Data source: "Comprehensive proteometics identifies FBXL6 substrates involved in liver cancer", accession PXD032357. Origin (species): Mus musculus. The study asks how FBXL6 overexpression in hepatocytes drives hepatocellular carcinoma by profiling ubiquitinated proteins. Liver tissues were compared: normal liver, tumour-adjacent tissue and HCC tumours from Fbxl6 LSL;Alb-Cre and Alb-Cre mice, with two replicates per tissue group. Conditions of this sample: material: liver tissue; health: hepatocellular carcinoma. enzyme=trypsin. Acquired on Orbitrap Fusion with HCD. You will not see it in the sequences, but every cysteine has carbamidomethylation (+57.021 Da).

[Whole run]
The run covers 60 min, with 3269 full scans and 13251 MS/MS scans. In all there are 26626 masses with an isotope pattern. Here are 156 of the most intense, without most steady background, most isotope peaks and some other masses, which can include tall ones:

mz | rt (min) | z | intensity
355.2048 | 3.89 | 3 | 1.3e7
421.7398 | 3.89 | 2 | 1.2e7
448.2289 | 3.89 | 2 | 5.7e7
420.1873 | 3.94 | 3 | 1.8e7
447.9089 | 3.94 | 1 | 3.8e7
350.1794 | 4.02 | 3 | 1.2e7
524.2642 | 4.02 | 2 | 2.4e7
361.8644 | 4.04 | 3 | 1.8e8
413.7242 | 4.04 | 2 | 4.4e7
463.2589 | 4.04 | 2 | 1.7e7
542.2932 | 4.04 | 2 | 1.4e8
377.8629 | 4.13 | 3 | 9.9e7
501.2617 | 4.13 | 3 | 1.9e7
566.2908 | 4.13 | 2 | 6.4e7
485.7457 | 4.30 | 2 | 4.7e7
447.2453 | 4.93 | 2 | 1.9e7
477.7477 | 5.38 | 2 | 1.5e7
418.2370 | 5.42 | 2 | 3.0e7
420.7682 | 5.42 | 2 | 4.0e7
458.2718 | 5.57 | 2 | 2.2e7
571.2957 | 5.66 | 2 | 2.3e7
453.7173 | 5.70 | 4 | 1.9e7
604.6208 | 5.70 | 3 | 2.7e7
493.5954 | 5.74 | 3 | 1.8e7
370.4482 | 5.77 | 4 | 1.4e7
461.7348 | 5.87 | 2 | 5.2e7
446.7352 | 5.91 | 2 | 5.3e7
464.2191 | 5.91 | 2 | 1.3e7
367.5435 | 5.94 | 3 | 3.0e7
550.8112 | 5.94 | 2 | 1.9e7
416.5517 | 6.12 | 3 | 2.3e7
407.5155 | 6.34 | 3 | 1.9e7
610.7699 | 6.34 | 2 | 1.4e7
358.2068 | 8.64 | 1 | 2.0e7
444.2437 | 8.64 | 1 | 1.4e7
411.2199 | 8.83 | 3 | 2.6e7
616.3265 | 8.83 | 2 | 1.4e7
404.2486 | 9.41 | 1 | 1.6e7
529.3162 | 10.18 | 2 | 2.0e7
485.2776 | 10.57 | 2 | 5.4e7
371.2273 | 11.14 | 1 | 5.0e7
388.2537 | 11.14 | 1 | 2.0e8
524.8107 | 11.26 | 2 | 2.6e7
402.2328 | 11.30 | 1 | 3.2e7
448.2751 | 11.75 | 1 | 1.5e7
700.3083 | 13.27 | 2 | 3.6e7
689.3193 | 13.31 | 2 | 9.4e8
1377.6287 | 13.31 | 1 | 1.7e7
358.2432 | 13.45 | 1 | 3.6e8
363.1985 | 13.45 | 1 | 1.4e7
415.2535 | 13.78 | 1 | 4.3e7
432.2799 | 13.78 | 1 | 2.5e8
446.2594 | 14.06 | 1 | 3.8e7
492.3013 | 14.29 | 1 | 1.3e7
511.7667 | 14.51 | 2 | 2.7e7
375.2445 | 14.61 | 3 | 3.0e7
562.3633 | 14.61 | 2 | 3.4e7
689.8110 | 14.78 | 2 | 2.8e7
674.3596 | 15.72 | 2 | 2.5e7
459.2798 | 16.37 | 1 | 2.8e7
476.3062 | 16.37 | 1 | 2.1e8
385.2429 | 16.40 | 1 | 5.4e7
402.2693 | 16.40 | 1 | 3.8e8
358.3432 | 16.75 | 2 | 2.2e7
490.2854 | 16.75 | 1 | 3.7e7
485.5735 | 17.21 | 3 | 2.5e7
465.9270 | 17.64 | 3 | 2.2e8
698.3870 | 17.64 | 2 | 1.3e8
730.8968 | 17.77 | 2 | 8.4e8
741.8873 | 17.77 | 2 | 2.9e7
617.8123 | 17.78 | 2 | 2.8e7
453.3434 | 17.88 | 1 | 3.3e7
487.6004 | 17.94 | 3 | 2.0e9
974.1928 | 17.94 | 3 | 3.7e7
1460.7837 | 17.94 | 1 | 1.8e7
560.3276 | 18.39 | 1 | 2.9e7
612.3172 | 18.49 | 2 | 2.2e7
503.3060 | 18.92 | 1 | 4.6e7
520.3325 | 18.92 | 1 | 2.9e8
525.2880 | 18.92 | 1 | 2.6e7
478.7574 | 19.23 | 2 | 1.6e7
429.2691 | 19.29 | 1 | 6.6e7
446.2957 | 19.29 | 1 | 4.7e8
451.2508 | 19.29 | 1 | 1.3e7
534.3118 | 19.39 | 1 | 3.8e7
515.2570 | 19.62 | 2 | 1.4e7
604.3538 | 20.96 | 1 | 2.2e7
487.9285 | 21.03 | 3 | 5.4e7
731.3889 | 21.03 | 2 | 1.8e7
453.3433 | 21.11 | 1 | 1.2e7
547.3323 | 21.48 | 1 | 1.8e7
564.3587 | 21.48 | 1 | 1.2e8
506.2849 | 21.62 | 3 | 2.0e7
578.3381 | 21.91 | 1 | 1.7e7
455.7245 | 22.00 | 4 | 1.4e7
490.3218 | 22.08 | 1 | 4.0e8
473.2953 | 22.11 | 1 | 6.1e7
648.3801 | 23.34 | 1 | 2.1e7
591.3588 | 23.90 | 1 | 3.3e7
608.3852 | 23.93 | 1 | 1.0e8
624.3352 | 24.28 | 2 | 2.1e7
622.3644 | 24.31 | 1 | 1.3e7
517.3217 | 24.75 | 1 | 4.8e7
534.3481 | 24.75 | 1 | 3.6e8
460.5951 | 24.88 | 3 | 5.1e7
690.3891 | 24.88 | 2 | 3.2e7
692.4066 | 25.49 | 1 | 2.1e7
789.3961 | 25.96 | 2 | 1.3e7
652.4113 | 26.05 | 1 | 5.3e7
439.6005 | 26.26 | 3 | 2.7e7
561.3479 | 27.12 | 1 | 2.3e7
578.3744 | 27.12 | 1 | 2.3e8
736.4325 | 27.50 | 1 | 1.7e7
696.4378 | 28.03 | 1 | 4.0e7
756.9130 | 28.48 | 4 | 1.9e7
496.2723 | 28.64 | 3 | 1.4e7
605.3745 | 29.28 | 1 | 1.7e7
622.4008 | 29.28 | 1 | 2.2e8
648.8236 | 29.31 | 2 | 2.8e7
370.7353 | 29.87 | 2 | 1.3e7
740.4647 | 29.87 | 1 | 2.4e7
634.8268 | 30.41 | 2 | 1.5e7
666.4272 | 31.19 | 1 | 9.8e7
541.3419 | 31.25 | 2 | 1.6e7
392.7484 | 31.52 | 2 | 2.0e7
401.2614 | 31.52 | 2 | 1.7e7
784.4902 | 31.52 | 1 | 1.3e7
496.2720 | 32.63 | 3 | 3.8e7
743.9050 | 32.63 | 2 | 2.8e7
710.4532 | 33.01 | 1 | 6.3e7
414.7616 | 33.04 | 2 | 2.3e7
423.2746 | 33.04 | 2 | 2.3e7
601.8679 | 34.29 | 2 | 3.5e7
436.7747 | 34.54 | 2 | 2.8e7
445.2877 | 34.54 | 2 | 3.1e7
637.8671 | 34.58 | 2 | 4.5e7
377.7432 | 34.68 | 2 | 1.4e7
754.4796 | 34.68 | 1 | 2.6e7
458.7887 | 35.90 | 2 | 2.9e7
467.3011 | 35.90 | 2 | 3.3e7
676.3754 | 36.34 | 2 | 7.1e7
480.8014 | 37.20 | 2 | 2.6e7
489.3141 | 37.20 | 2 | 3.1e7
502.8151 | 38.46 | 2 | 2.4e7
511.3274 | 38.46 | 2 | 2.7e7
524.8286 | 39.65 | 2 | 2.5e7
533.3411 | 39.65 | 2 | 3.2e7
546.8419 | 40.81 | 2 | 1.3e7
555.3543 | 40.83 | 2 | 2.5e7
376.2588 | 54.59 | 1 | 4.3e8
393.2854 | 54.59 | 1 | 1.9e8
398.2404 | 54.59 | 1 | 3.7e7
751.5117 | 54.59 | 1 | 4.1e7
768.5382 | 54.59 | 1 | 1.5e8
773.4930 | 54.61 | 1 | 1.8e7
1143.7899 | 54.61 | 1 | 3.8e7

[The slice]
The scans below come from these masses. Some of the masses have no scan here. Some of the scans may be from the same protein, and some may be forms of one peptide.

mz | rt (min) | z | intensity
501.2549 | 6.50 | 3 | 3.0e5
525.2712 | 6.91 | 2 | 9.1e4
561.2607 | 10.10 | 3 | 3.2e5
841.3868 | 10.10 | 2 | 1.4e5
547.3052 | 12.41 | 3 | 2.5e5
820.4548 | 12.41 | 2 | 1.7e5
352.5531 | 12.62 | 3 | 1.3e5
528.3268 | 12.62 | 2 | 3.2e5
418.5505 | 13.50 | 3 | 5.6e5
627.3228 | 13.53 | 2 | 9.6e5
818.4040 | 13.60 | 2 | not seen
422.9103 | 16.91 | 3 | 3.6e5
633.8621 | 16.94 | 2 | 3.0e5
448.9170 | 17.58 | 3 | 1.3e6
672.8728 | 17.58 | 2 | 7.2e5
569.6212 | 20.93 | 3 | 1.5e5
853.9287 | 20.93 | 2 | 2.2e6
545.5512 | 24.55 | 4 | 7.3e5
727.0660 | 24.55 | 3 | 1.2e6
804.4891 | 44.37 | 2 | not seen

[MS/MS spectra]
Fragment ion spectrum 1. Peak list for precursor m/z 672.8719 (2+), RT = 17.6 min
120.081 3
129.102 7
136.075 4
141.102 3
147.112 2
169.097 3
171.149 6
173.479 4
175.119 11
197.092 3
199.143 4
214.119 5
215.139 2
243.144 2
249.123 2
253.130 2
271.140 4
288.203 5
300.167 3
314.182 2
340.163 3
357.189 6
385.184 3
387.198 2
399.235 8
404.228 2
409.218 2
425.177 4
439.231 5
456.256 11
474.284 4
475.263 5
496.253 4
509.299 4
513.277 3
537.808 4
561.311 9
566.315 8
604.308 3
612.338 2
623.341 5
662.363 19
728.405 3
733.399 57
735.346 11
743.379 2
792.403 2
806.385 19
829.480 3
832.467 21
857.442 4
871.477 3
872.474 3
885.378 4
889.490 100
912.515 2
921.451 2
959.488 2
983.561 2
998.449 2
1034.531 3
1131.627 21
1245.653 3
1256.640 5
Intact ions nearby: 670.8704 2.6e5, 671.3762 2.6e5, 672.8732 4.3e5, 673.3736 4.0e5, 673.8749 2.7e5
Marked peaks: y1 175.12, b2-NH3 197.09, b2 214.12, y2 288.20, internal K[+114.0429]G 300.17, internal NK[+114.0429] 357.19, internal K[+114.0429]GV 399.24, b3-NH3 439.23, b3 456.26, y3 474.28, b4-NH3 496.25, b4 513.28, y4 561.31, y9²⁺ 566.32, y10²⁺ 623.34, y5 662.36, y6 733.40, y7 832.47, y8 889.49, y9 1131.63
Likeliest peptide: VNK[+114.0429]GVATSWLR, very high, 99%
Protein: NADPH--cytochrome P450 reductase (Por, P37040)

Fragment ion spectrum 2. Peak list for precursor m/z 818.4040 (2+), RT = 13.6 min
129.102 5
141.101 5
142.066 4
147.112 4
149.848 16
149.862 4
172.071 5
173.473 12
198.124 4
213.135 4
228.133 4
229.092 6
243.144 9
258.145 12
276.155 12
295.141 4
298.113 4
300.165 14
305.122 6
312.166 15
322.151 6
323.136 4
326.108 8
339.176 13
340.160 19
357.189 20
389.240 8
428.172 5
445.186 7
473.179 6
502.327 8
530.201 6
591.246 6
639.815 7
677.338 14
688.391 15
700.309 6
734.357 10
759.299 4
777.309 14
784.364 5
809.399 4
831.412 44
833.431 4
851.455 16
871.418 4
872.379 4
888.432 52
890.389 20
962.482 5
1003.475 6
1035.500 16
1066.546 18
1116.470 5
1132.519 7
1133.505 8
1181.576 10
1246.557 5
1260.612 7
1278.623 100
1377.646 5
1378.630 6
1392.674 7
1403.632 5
Marked peaks: y1-H2O 129.10, y1 147.11, y2-H2O 258.15, y2 276.16, b2-H2O 339.18, b2-NH3 340.16, b2 357.19, y3 389.24, y4 502.33, internal PDSQY 591.25, y11²⁺ 639.82, y6 688.39, b6 784.36, p-NH3²⁺ 809.40, y7-H2O 833.43, y7 851.46, y8-NH3 962.48, y9 1066.55, b9-NH3 1116.47, b9 1133.51, y10 1181.58, b10 1246.56, y11-H2O 1260.61, y11 1278.62, y12 1392.67
Likeliest peptide: K[+114.0429]NPDSQYGELIEK via the M+1 peak, very high, 99%
Protein: UMP-CMP kinase (Cmpk1, Q9DBP5)

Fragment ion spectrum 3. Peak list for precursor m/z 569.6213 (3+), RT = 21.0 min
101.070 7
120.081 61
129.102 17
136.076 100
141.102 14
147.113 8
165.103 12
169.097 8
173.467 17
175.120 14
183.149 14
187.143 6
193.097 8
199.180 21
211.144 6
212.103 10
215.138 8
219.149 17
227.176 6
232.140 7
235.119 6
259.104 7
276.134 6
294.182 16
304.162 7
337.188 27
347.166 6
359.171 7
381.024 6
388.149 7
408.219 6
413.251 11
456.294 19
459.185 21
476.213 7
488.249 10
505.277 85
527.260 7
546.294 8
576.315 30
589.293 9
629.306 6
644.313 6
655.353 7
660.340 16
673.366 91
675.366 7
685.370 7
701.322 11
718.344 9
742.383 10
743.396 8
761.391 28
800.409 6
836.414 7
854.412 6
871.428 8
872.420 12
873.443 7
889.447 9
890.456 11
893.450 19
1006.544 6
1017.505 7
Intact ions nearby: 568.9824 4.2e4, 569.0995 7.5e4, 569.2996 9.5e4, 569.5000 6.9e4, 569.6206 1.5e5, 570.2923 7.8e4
Marked peaks: immonium F 120.08, y1-H2O 129.10, immonium Y 136.08, internal PA-CO 141.10, y1 147.11, internal PA 169.10, internal PN 212.10, internal SGN 259.10, y2 294.18, y6²⁺ 337.19, internal PNF 359.17, b4 388.15, internal K[+114.0429]IG 413.25, b5 459.19, y4-NH3 488.25, y4 505.28, internal PAPNF 527.26, y5 576.32, y6 673.37, b6 701.32, b8 871.43, y8 893.45, y9 1006.54
Likeliest peptide: [+42.0106]-SSGNAK[+114.0429]IGYPAPNFK, very high, 99%
Protein: Peroxiredoxin-1 (Prdx1, P35700)

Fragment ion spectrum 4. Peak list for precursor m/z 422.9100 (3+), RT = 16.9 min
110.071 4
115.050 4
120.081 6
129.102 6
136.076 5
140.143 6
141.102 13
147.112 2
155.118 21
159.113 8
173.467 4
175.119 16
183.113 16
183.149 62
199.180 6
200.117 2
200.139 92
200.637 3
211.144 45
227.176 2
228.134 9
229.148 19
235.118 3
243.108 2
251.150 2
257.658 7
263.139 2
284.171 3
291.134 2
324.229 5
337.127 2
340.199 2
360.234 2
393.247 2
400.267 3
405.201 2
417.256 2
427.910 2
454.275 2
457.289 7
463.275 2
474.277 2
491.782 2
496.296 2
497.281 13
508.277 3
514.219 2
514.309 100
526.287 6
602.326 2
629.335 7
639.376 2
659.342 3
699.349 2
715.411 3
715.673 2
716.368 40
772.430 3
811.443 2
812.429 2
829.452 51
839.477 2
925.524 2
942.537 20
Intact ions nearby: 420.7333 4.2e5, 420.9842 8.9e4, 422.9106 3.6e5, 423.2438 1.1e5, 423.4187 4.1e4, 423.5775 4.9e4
Marked peaks: y1 175.12, internal IP-CO 183.15, internal LI-CO 199.18, a2 200.14, internal IP 211.14, internal LI 227.18, b2 228.13, y3²⁺ 257.66, internal IPL 324.23, internal PK[+114.0429] 340.20, y2 417.26, y3-H2O 496.30, y3-NH3 497.28, y3 514.31, internal PLISD 526.29, y4 629.34, y5 716.37, y6-H2O 811.44, y6-NH3 812.43, y6 829.45, y7 942.54
Likeliest peptide: NIPLISDPK[+114.0429]R, very high, 99%
Protein: Peroxiredoxin-1 (Prdx1, P35700)

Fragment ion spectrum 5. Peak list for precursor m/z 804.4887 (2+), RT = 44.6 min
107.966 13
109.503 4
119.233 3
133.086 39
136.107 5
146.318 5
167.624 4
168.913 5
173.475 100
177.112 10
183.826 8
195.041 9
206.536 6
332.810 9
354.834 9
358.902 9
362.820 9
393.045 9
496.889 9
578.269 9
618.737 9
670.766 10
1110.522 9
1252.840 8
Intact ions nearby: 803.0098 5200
Marked peaks: no ion series assigned
Likeliest peptide: no peptide assigned

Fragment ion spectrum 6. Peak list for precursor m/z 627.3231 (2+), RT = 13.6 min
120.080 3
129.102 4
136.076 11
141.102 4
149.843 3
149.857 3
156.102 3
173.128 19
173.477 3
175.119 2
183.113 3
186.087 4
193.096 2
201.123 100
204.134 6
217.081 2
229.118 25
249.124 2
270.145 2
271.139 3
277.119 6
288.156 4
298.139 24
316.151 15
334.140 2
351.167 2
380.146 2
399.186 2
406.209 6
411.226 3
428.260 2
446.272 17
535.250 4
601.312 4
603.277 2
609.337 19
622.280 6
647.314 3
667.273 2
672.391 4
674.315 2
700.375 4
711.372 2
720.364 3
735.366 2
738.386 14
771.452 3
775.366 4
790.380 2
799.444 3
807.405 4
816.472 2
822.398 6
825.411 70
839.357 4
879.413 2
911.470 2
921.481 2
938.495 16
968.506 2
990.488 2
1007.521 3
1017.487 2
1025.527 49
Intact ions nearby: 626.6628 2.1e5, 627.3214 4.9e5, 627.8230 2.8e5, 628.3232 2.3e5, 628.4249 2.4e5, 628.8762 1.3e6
Marked peaks: y1-H2O 129.10, immonium Y 136.08, a2 201.12, y2 204.13, internal SE 217.08, b2 229.12, a3 288.16, b3-H2O 298.14, b3 316.15, internal SEY 380.15, internal YK[+114.0429] 406.21, b4-H2O 411.23, y3-H2O 428.26, y3 446.27, internal EYK[+114.0429] 535.25, y4 609.34, internal SEYK[+114.0429] 622.28, y5-H2O 720.36, y5 738.39, y6-H2O 807.41, y6 825.41, y7 938.50, y8-H2O 1007.52, y8 1025.53
Likeliest peptide: DISLSEYK[+114.0429]GK, very high, 99%
Protein: Peroxiredoxin-1 (Prdx1, P35700)

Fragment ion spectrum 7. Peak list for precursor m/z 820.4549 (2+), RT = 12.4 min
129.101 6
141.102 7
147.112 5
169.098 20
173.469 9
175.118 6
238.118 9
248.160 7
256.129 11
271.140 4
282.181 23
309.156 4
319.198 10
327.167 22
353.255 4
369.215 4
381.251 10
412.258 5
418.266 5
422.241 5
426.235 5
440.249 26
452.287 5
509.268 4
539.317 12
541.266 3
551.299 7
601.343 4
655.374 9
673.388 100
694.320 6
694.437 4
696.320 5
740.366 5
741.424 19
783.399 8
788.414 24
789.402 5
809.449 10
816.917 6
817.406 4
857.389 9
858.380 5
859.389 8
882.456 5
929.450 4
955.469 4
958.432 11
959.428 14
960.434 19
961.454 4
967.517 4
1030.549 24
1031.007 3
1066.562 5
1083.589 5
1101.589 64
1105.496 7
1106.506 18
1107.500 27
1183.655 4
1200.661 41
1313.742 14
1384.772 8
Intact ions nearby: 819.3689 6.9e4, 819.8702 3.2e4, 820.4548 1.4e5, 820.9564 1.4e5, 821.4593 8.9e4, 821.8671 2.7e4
Marked peaks: y1-H2O 129.10, internal PA-CO 141.10, y1 147.11, internal PA 169.10, b3-H2O 238.12, y2 248.16, b3 256.13, internal PAL 282.18, b4-H2O 309.16, y3 319.20, b4 327.17, internal SPAL 369.22, internal PALV 381.25, a5 412.26, y4 418.27, b5-H2O 422.24, internal PGTVA 426.24, b5 440.25, internal PALVA 452.29, b6 539.32, y10²⁺ 551.30, y7-H2O 655.37, y7 673.39, y14²⁺ 741.42, y8 788.41, b9 967.52, y9 1030.55, y10-H2O 1083.59, y10 1101.59, y11 1200.66, y12 1313.74, y13 1384.77
Likeliest peptide: ASPALVAK[+114.0429]DPGTVATK, very high, 99%
Protein: Signal transducing adapter molecule 1 (Stam, P70297)

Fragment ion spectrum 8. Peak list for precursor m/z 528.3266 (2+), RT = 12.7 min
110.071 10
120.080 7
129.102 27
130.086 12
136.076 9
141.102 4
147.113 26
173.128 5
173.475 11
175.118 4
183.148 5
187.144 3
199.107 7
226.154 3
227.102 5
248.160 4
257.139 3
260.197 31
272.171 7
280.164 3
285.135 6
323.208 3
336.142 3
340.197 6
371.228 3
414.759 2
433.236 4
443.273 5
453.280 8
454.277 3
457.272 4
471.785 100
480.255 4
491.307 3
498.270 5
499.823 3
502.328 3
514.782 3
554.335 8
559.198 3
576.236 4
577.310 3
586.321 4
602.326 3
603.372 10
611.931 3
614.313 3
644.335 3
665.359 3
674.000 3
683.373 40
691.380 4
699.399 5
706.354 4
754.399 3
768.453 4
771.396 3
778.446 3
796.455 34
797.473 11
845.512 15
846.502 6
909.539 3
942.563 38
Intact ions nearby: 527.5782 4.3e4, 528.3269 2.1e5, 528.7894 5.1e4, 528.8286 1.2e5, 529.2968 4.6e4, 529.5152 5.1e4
Marked peaks: y1-H2O 129.10, y1-NH3 130.09, y1 147.11, a2 183.15, y2 260.20, internal PK[+114.0429] 340.20, y3-H2O 371.23, b3 453.28, y7²⁺ 471.79, y4 502.33, b4 554.34, internal K[+114.0429]TIE 586.32, y5 603.37, internal PK[+114.0429]TIE 683.37, b6-H2O 778.45, b6 796.46, y6 845.51, b7 909.54, y7 942.56
Likeliest peptide: IPK[+114.0429]TIEIK, very high, 99%
Protein: Septin-9 (Septin9, Q80UG5)

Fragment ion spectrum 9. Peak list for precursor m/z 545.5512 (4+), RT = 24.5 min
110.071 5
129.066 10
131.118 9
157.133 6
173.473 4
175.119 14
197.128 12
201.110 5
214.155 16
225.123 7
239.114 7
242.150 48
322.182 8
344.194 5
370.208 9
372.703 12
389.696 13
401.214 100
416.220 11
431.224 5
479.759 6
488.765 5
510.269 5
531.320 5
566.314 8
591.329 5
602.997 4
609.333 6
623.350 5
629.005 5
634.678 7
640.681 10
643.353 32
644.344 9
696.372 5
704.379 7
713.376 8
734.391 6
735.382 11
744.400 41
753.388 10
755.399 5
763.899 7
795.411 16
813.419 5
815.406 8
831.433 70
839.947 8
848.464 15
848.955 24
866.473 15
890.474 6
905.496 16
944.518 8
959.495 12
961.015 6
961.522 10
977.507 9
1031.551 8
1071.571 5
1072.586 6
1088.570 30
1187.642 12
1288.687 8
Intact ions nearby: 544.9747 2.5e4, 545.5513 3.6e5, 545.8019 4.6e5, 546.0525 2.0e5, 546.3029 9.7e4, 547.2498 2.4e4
Marked peaks: immonium H 110.07, b2 129.07, y1 175.12, y3²⁺ 201.11, a3 214.16, internal TH 239.11, b3 242.15, y4²⁺ 322.18, internal TK[+114.0429] 344.19, b4 370.21, y5²⁺ 372.70, y3 401.21, y6²⁺ 416.22, internal STK[+114.0429] 431.22, b13-H2O²⁺ 609.33, y4 643.35, y12²⁺ 713.38, y5 744.40, y13²⁺ 763.90, y6-H2O 813.42, y6 831.43, y15-H2O²⁺ 839.95, y15²⁺ 848.96, y16²⁺ 905.50, y7 944.52, y17-NH3²⁺ 961.02, y17-NH3²⁺ M+1 961.52, y8 1031.55, y9 1088.57, y10 1187.64, y11 1288.69
Likeliest peptide: GAIQLGITHTVGSLSTK[+114.0429]PER, very high, 99%
Protein: Phosphatidylinositol 4-phosphate 5-kinase type-1 alpha (Pip5k1a, P70182)

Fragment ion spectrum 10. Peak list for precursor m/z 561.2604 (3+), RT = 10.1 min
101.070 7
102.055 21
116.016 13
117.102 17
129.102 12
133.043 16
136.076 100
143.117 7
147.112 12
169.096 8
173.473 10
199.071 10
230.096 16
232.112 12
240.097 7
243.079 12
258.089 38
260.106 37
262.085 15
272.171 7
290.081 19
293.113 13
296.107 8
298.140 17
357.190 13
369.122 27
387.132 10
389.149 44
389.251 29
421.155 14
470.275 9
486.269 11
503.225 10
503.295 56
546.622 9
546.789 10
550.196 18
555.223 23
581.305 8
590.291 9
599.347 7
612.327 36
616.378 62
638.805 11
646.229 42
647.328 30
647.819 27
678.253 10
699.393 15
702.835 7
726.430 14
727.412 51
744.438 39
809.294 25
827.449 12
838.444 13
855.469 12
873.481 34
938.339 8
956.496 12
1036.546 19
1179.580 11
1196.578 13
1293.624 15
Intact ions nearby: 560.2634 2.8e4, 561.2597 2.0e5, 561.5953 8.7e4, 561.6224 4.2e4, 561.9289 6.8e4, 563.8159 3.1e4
Marked peaks: immonium Q 101.07, immonium E 102.06, y1-H2O 129.10, immonium C(cam) 133.04, immonium Y 136.08, y1 147.11, internal PC-CO 230.10, a2 232.11, internal PC 258.09, b2 260.11, internal CE-CO 262.09, internal CE 290.08, internal YE 293.11, internal NK[+114.0429] 357.19, internal CEP-H2O 369.12, internal CEP 387.13, b3 389.15, y2 389.25, internal PCY 421.16, internal LNK[+114.0429] 470.28, y3-NH3 486.27, y3 503.30, internal EPCY 550.20, y4-NH3 599.35, y4 616.38, y9-NH3²⁺ 638.81, b5 646.23, internal PCYEQ 678.25, y10-H2O²⁺ 702.84, y5-NH3 727.41, y5 744.44, b6 809.29, y6-H2O 855.47, y6 873.48, b7 938.34, y7 1036.55, y8 1196.58, y9 1293.62
Likeliest peptide: VCEPCYEQLNK[+114.0429]K, very high, 99%
Protein: Hepatocyte growth factor-regulated tyrosine kinase substrate (Hgs, Q99LI8)

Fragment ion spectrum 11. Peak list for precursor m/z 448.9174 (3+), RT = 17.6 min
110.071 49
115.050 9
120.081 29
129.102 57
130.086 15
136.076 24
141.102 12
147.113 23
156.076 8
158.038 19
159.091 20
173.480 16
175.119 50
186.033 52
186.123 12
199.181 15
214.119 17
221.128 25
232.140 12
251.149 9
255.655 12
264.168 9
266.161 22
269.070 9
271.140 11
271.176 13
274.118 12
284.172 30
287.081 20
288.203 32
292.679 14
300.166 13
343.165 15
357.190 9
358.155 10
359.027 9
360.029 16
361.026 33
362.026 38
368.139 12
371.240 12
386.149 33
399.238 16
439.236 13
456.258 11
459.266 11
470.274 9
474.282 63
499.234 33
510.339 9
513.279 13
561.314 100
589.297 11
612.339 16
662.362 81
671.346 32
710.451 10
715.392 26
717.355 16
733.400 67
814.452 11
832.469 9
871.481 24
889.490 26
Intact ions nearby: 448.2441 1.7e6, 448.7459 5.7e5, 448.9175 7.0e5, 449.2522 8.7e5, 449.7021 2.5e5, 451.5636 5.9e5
The same neutral mass as scan 1, in a different charge state and at about the same time. Shared peaks include scan 1's y1, y2, y3, y4, y5, y6, y7 and y8.
Marked peaks: immonium W 159.09, y1 175.12, a2 186.12, b2 214.12, y2-NH3 271.18, internal SW 274.12, y2 288.20, internal K[+114.0429]G 300.17, internal NK[+114.0429] 357.19, internal K[+114.0429]GV 399.24, b3 456.26, internal K[+114.0429]GVA 470.27, y3 474.28, b4 513.28, y4 561.31, y5 662.36, y6-H2O 715.39, y6 733.40, y7-H2O 814.45, y7 832.47, y8-H2O 871.48, y8 889.49
Likeliest peptide: VNK[+114.0429]GVATSWLR, very high, 99%
Protein: NADPH--cytochrome P450 reductase (Por, P37040)

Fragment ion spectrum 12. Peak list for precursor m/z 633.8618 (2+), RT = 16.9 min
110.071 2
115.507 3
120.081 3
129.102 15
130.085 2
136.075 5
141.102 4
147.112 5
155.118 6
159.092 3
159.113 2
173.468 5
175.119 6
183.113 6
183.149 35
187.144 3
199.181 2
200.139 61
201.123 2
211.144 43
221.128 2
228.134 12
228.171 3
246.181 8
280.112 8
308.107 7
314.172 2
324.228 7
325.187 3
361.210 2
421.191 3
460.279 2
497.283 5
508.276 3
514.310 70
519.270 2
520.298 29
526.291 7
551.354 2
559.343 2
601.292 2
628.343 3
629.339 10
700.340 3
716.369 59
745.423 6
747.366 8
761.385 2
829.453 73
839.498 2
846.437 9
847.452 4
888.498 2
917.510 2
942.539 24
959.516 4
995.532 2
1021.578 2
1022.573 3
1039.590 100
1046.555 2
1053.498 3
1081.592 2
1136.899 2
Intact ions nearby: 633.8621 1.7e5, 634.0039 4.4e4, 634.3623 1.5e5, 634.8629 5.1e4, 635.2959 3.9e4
The same neutral mass as scan 4, in a different charge state and at about the same time. Shared peaks include scan 4's b2, y1, y3, y4, y5, y6 and y7.
Marked peaks: y1 175.12, internal IS-H2O 183.11, internal IP-CO 183.15, a2 200.14, internal IS 201.12, internal IP 211.14, b2 228.13, internal IPL 324.23, b3 325.19, y3-NH3 497.28, y3 514.31, y8²⁺ 520.30, internal PLISD 526.29, b5 551.35, y4 629.34, y5 716.37, y6 829.45, y7 942.54, y8-H2O 1021.58, y8 1039.59
Likeliest peptide: NIPLISDPK[+114.0429]R, very high, 99%
Protein: Peroxiredoxin-1 (Prdx1, P35700)

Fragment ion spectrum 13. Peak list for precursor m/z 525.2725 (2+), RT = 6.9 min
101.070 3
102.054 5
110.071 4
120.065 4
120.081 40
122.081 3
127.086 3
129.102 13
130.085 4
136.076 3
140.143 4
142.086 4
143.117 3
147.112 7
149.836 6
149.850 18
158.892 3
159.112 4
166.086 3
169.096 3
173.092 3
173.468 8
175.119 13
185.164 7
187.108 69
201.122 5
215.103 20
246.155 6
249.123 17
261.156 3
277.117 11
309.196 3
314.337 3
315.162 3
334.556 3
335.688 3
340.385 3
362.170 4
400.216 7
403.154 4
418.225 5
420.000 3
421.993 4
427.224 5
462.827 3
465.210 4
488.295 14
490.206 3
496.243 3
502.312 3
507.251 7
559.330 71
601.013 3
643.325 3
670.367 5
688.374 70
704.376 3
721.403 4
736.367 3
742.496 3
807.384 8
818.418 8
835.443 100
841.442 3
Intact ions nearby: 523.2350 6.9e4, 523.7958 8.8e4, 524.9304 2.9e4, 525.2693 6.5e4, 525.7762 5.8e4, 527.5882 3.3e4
Marked peaks: immonium E 102.05, immonium F 120.08, y1 175.12, a2 187.11, b2 215.10, y2 246.16, internal FE-CO 249.12, internal FE 277.12, y5-H2O²⁺ 335.69, b3 362.17, y6²⁺ 418.23, y3 488.30, y4 559.33, y5-H2O 670.37, y5 688.37, y6-NH3 818.42, y6 835.44
Likeliest peptide: DVFEAK[+114.0429]AR, very high, 99%
Protein: Inosine-5'-monophosphate dehydrogenase 2 (Impdh2, P24547)

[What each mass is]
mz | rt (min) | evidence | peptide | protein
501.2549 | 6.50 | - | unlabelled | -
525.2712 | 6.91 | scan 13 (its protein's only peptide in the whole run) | DVFEAK[+114.0429]AR | Impdh2 (rests on one peptide)
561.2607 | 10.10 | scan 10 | VCEPCYEQLNK[+114.0429]K | Hgs
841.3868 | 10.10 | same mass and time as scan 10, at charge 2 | VCEPCYEQLNK[+114.0429]K | Hgs
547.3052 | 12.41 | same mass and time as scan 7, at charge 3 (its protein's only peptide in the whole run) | ASPALVAK[+114.0429]DPGTVATK | Stam (rests on one peptide)
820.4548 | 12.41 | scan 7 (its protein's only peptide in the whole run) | ASPALVAK[+114.0429]DPGTVATK | Stam (rests on one peptide)
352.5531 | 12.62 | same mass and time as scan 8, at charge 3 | IPK[+114.0429]TIEIK | Septin9
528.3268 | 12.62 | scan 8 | IPK[+114.0429]TIEIK | Septin9
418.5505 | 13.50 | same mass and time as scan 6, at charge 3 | DISLSEYK[+114.0429]GK | Prdx1
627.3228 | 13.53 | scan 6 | DISLSEYK[+114.0429]GK | Prdx1
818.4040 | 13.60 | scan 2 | K[+114.0429]NPDSQYGELIEK via the M+1 peak | Cmpk1
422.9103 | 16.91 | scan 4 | NIPLISDPK[+114.0429]R | Prdx1
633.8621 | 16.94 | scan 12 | NIPLISDPK[+114.0429]R | Prdx1
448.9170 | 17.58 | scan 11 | VNK[+114.0429]GVATSWLR | Por
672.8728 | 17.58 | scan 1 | VNK[+114.0429]GVATSWLR | Por
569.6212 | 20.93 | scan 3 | [+42.0106]-SSGNAK[+114.0429]IGYPAPNFK | Prdx1
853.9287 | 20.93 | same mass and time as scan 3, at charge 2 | [+42.0106]-SSGNAK[+114.0429]IGYPAPNFK | Prdx1
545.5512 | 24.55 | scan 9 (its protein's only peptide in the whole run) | GAIQLGITHTVGSLSTK[+114.0429]PER | Pip5k1a (rests on one peptide)
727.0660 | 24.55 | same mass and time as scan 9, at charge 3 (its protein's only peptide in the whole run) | GAIQLGITHTVGSLSTK[+114.0429]PER | Pip5k1a (rests on one peptide)
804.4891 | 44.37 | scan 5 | unlabelled | -

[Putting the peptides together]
- Scans 3, 4, 6 and 12: 3 peptides of Peroxiredoxin-1 (Prdx1, P35700). These scans cover residues 2-16, 28-37 and 101-110 of its 199 residues.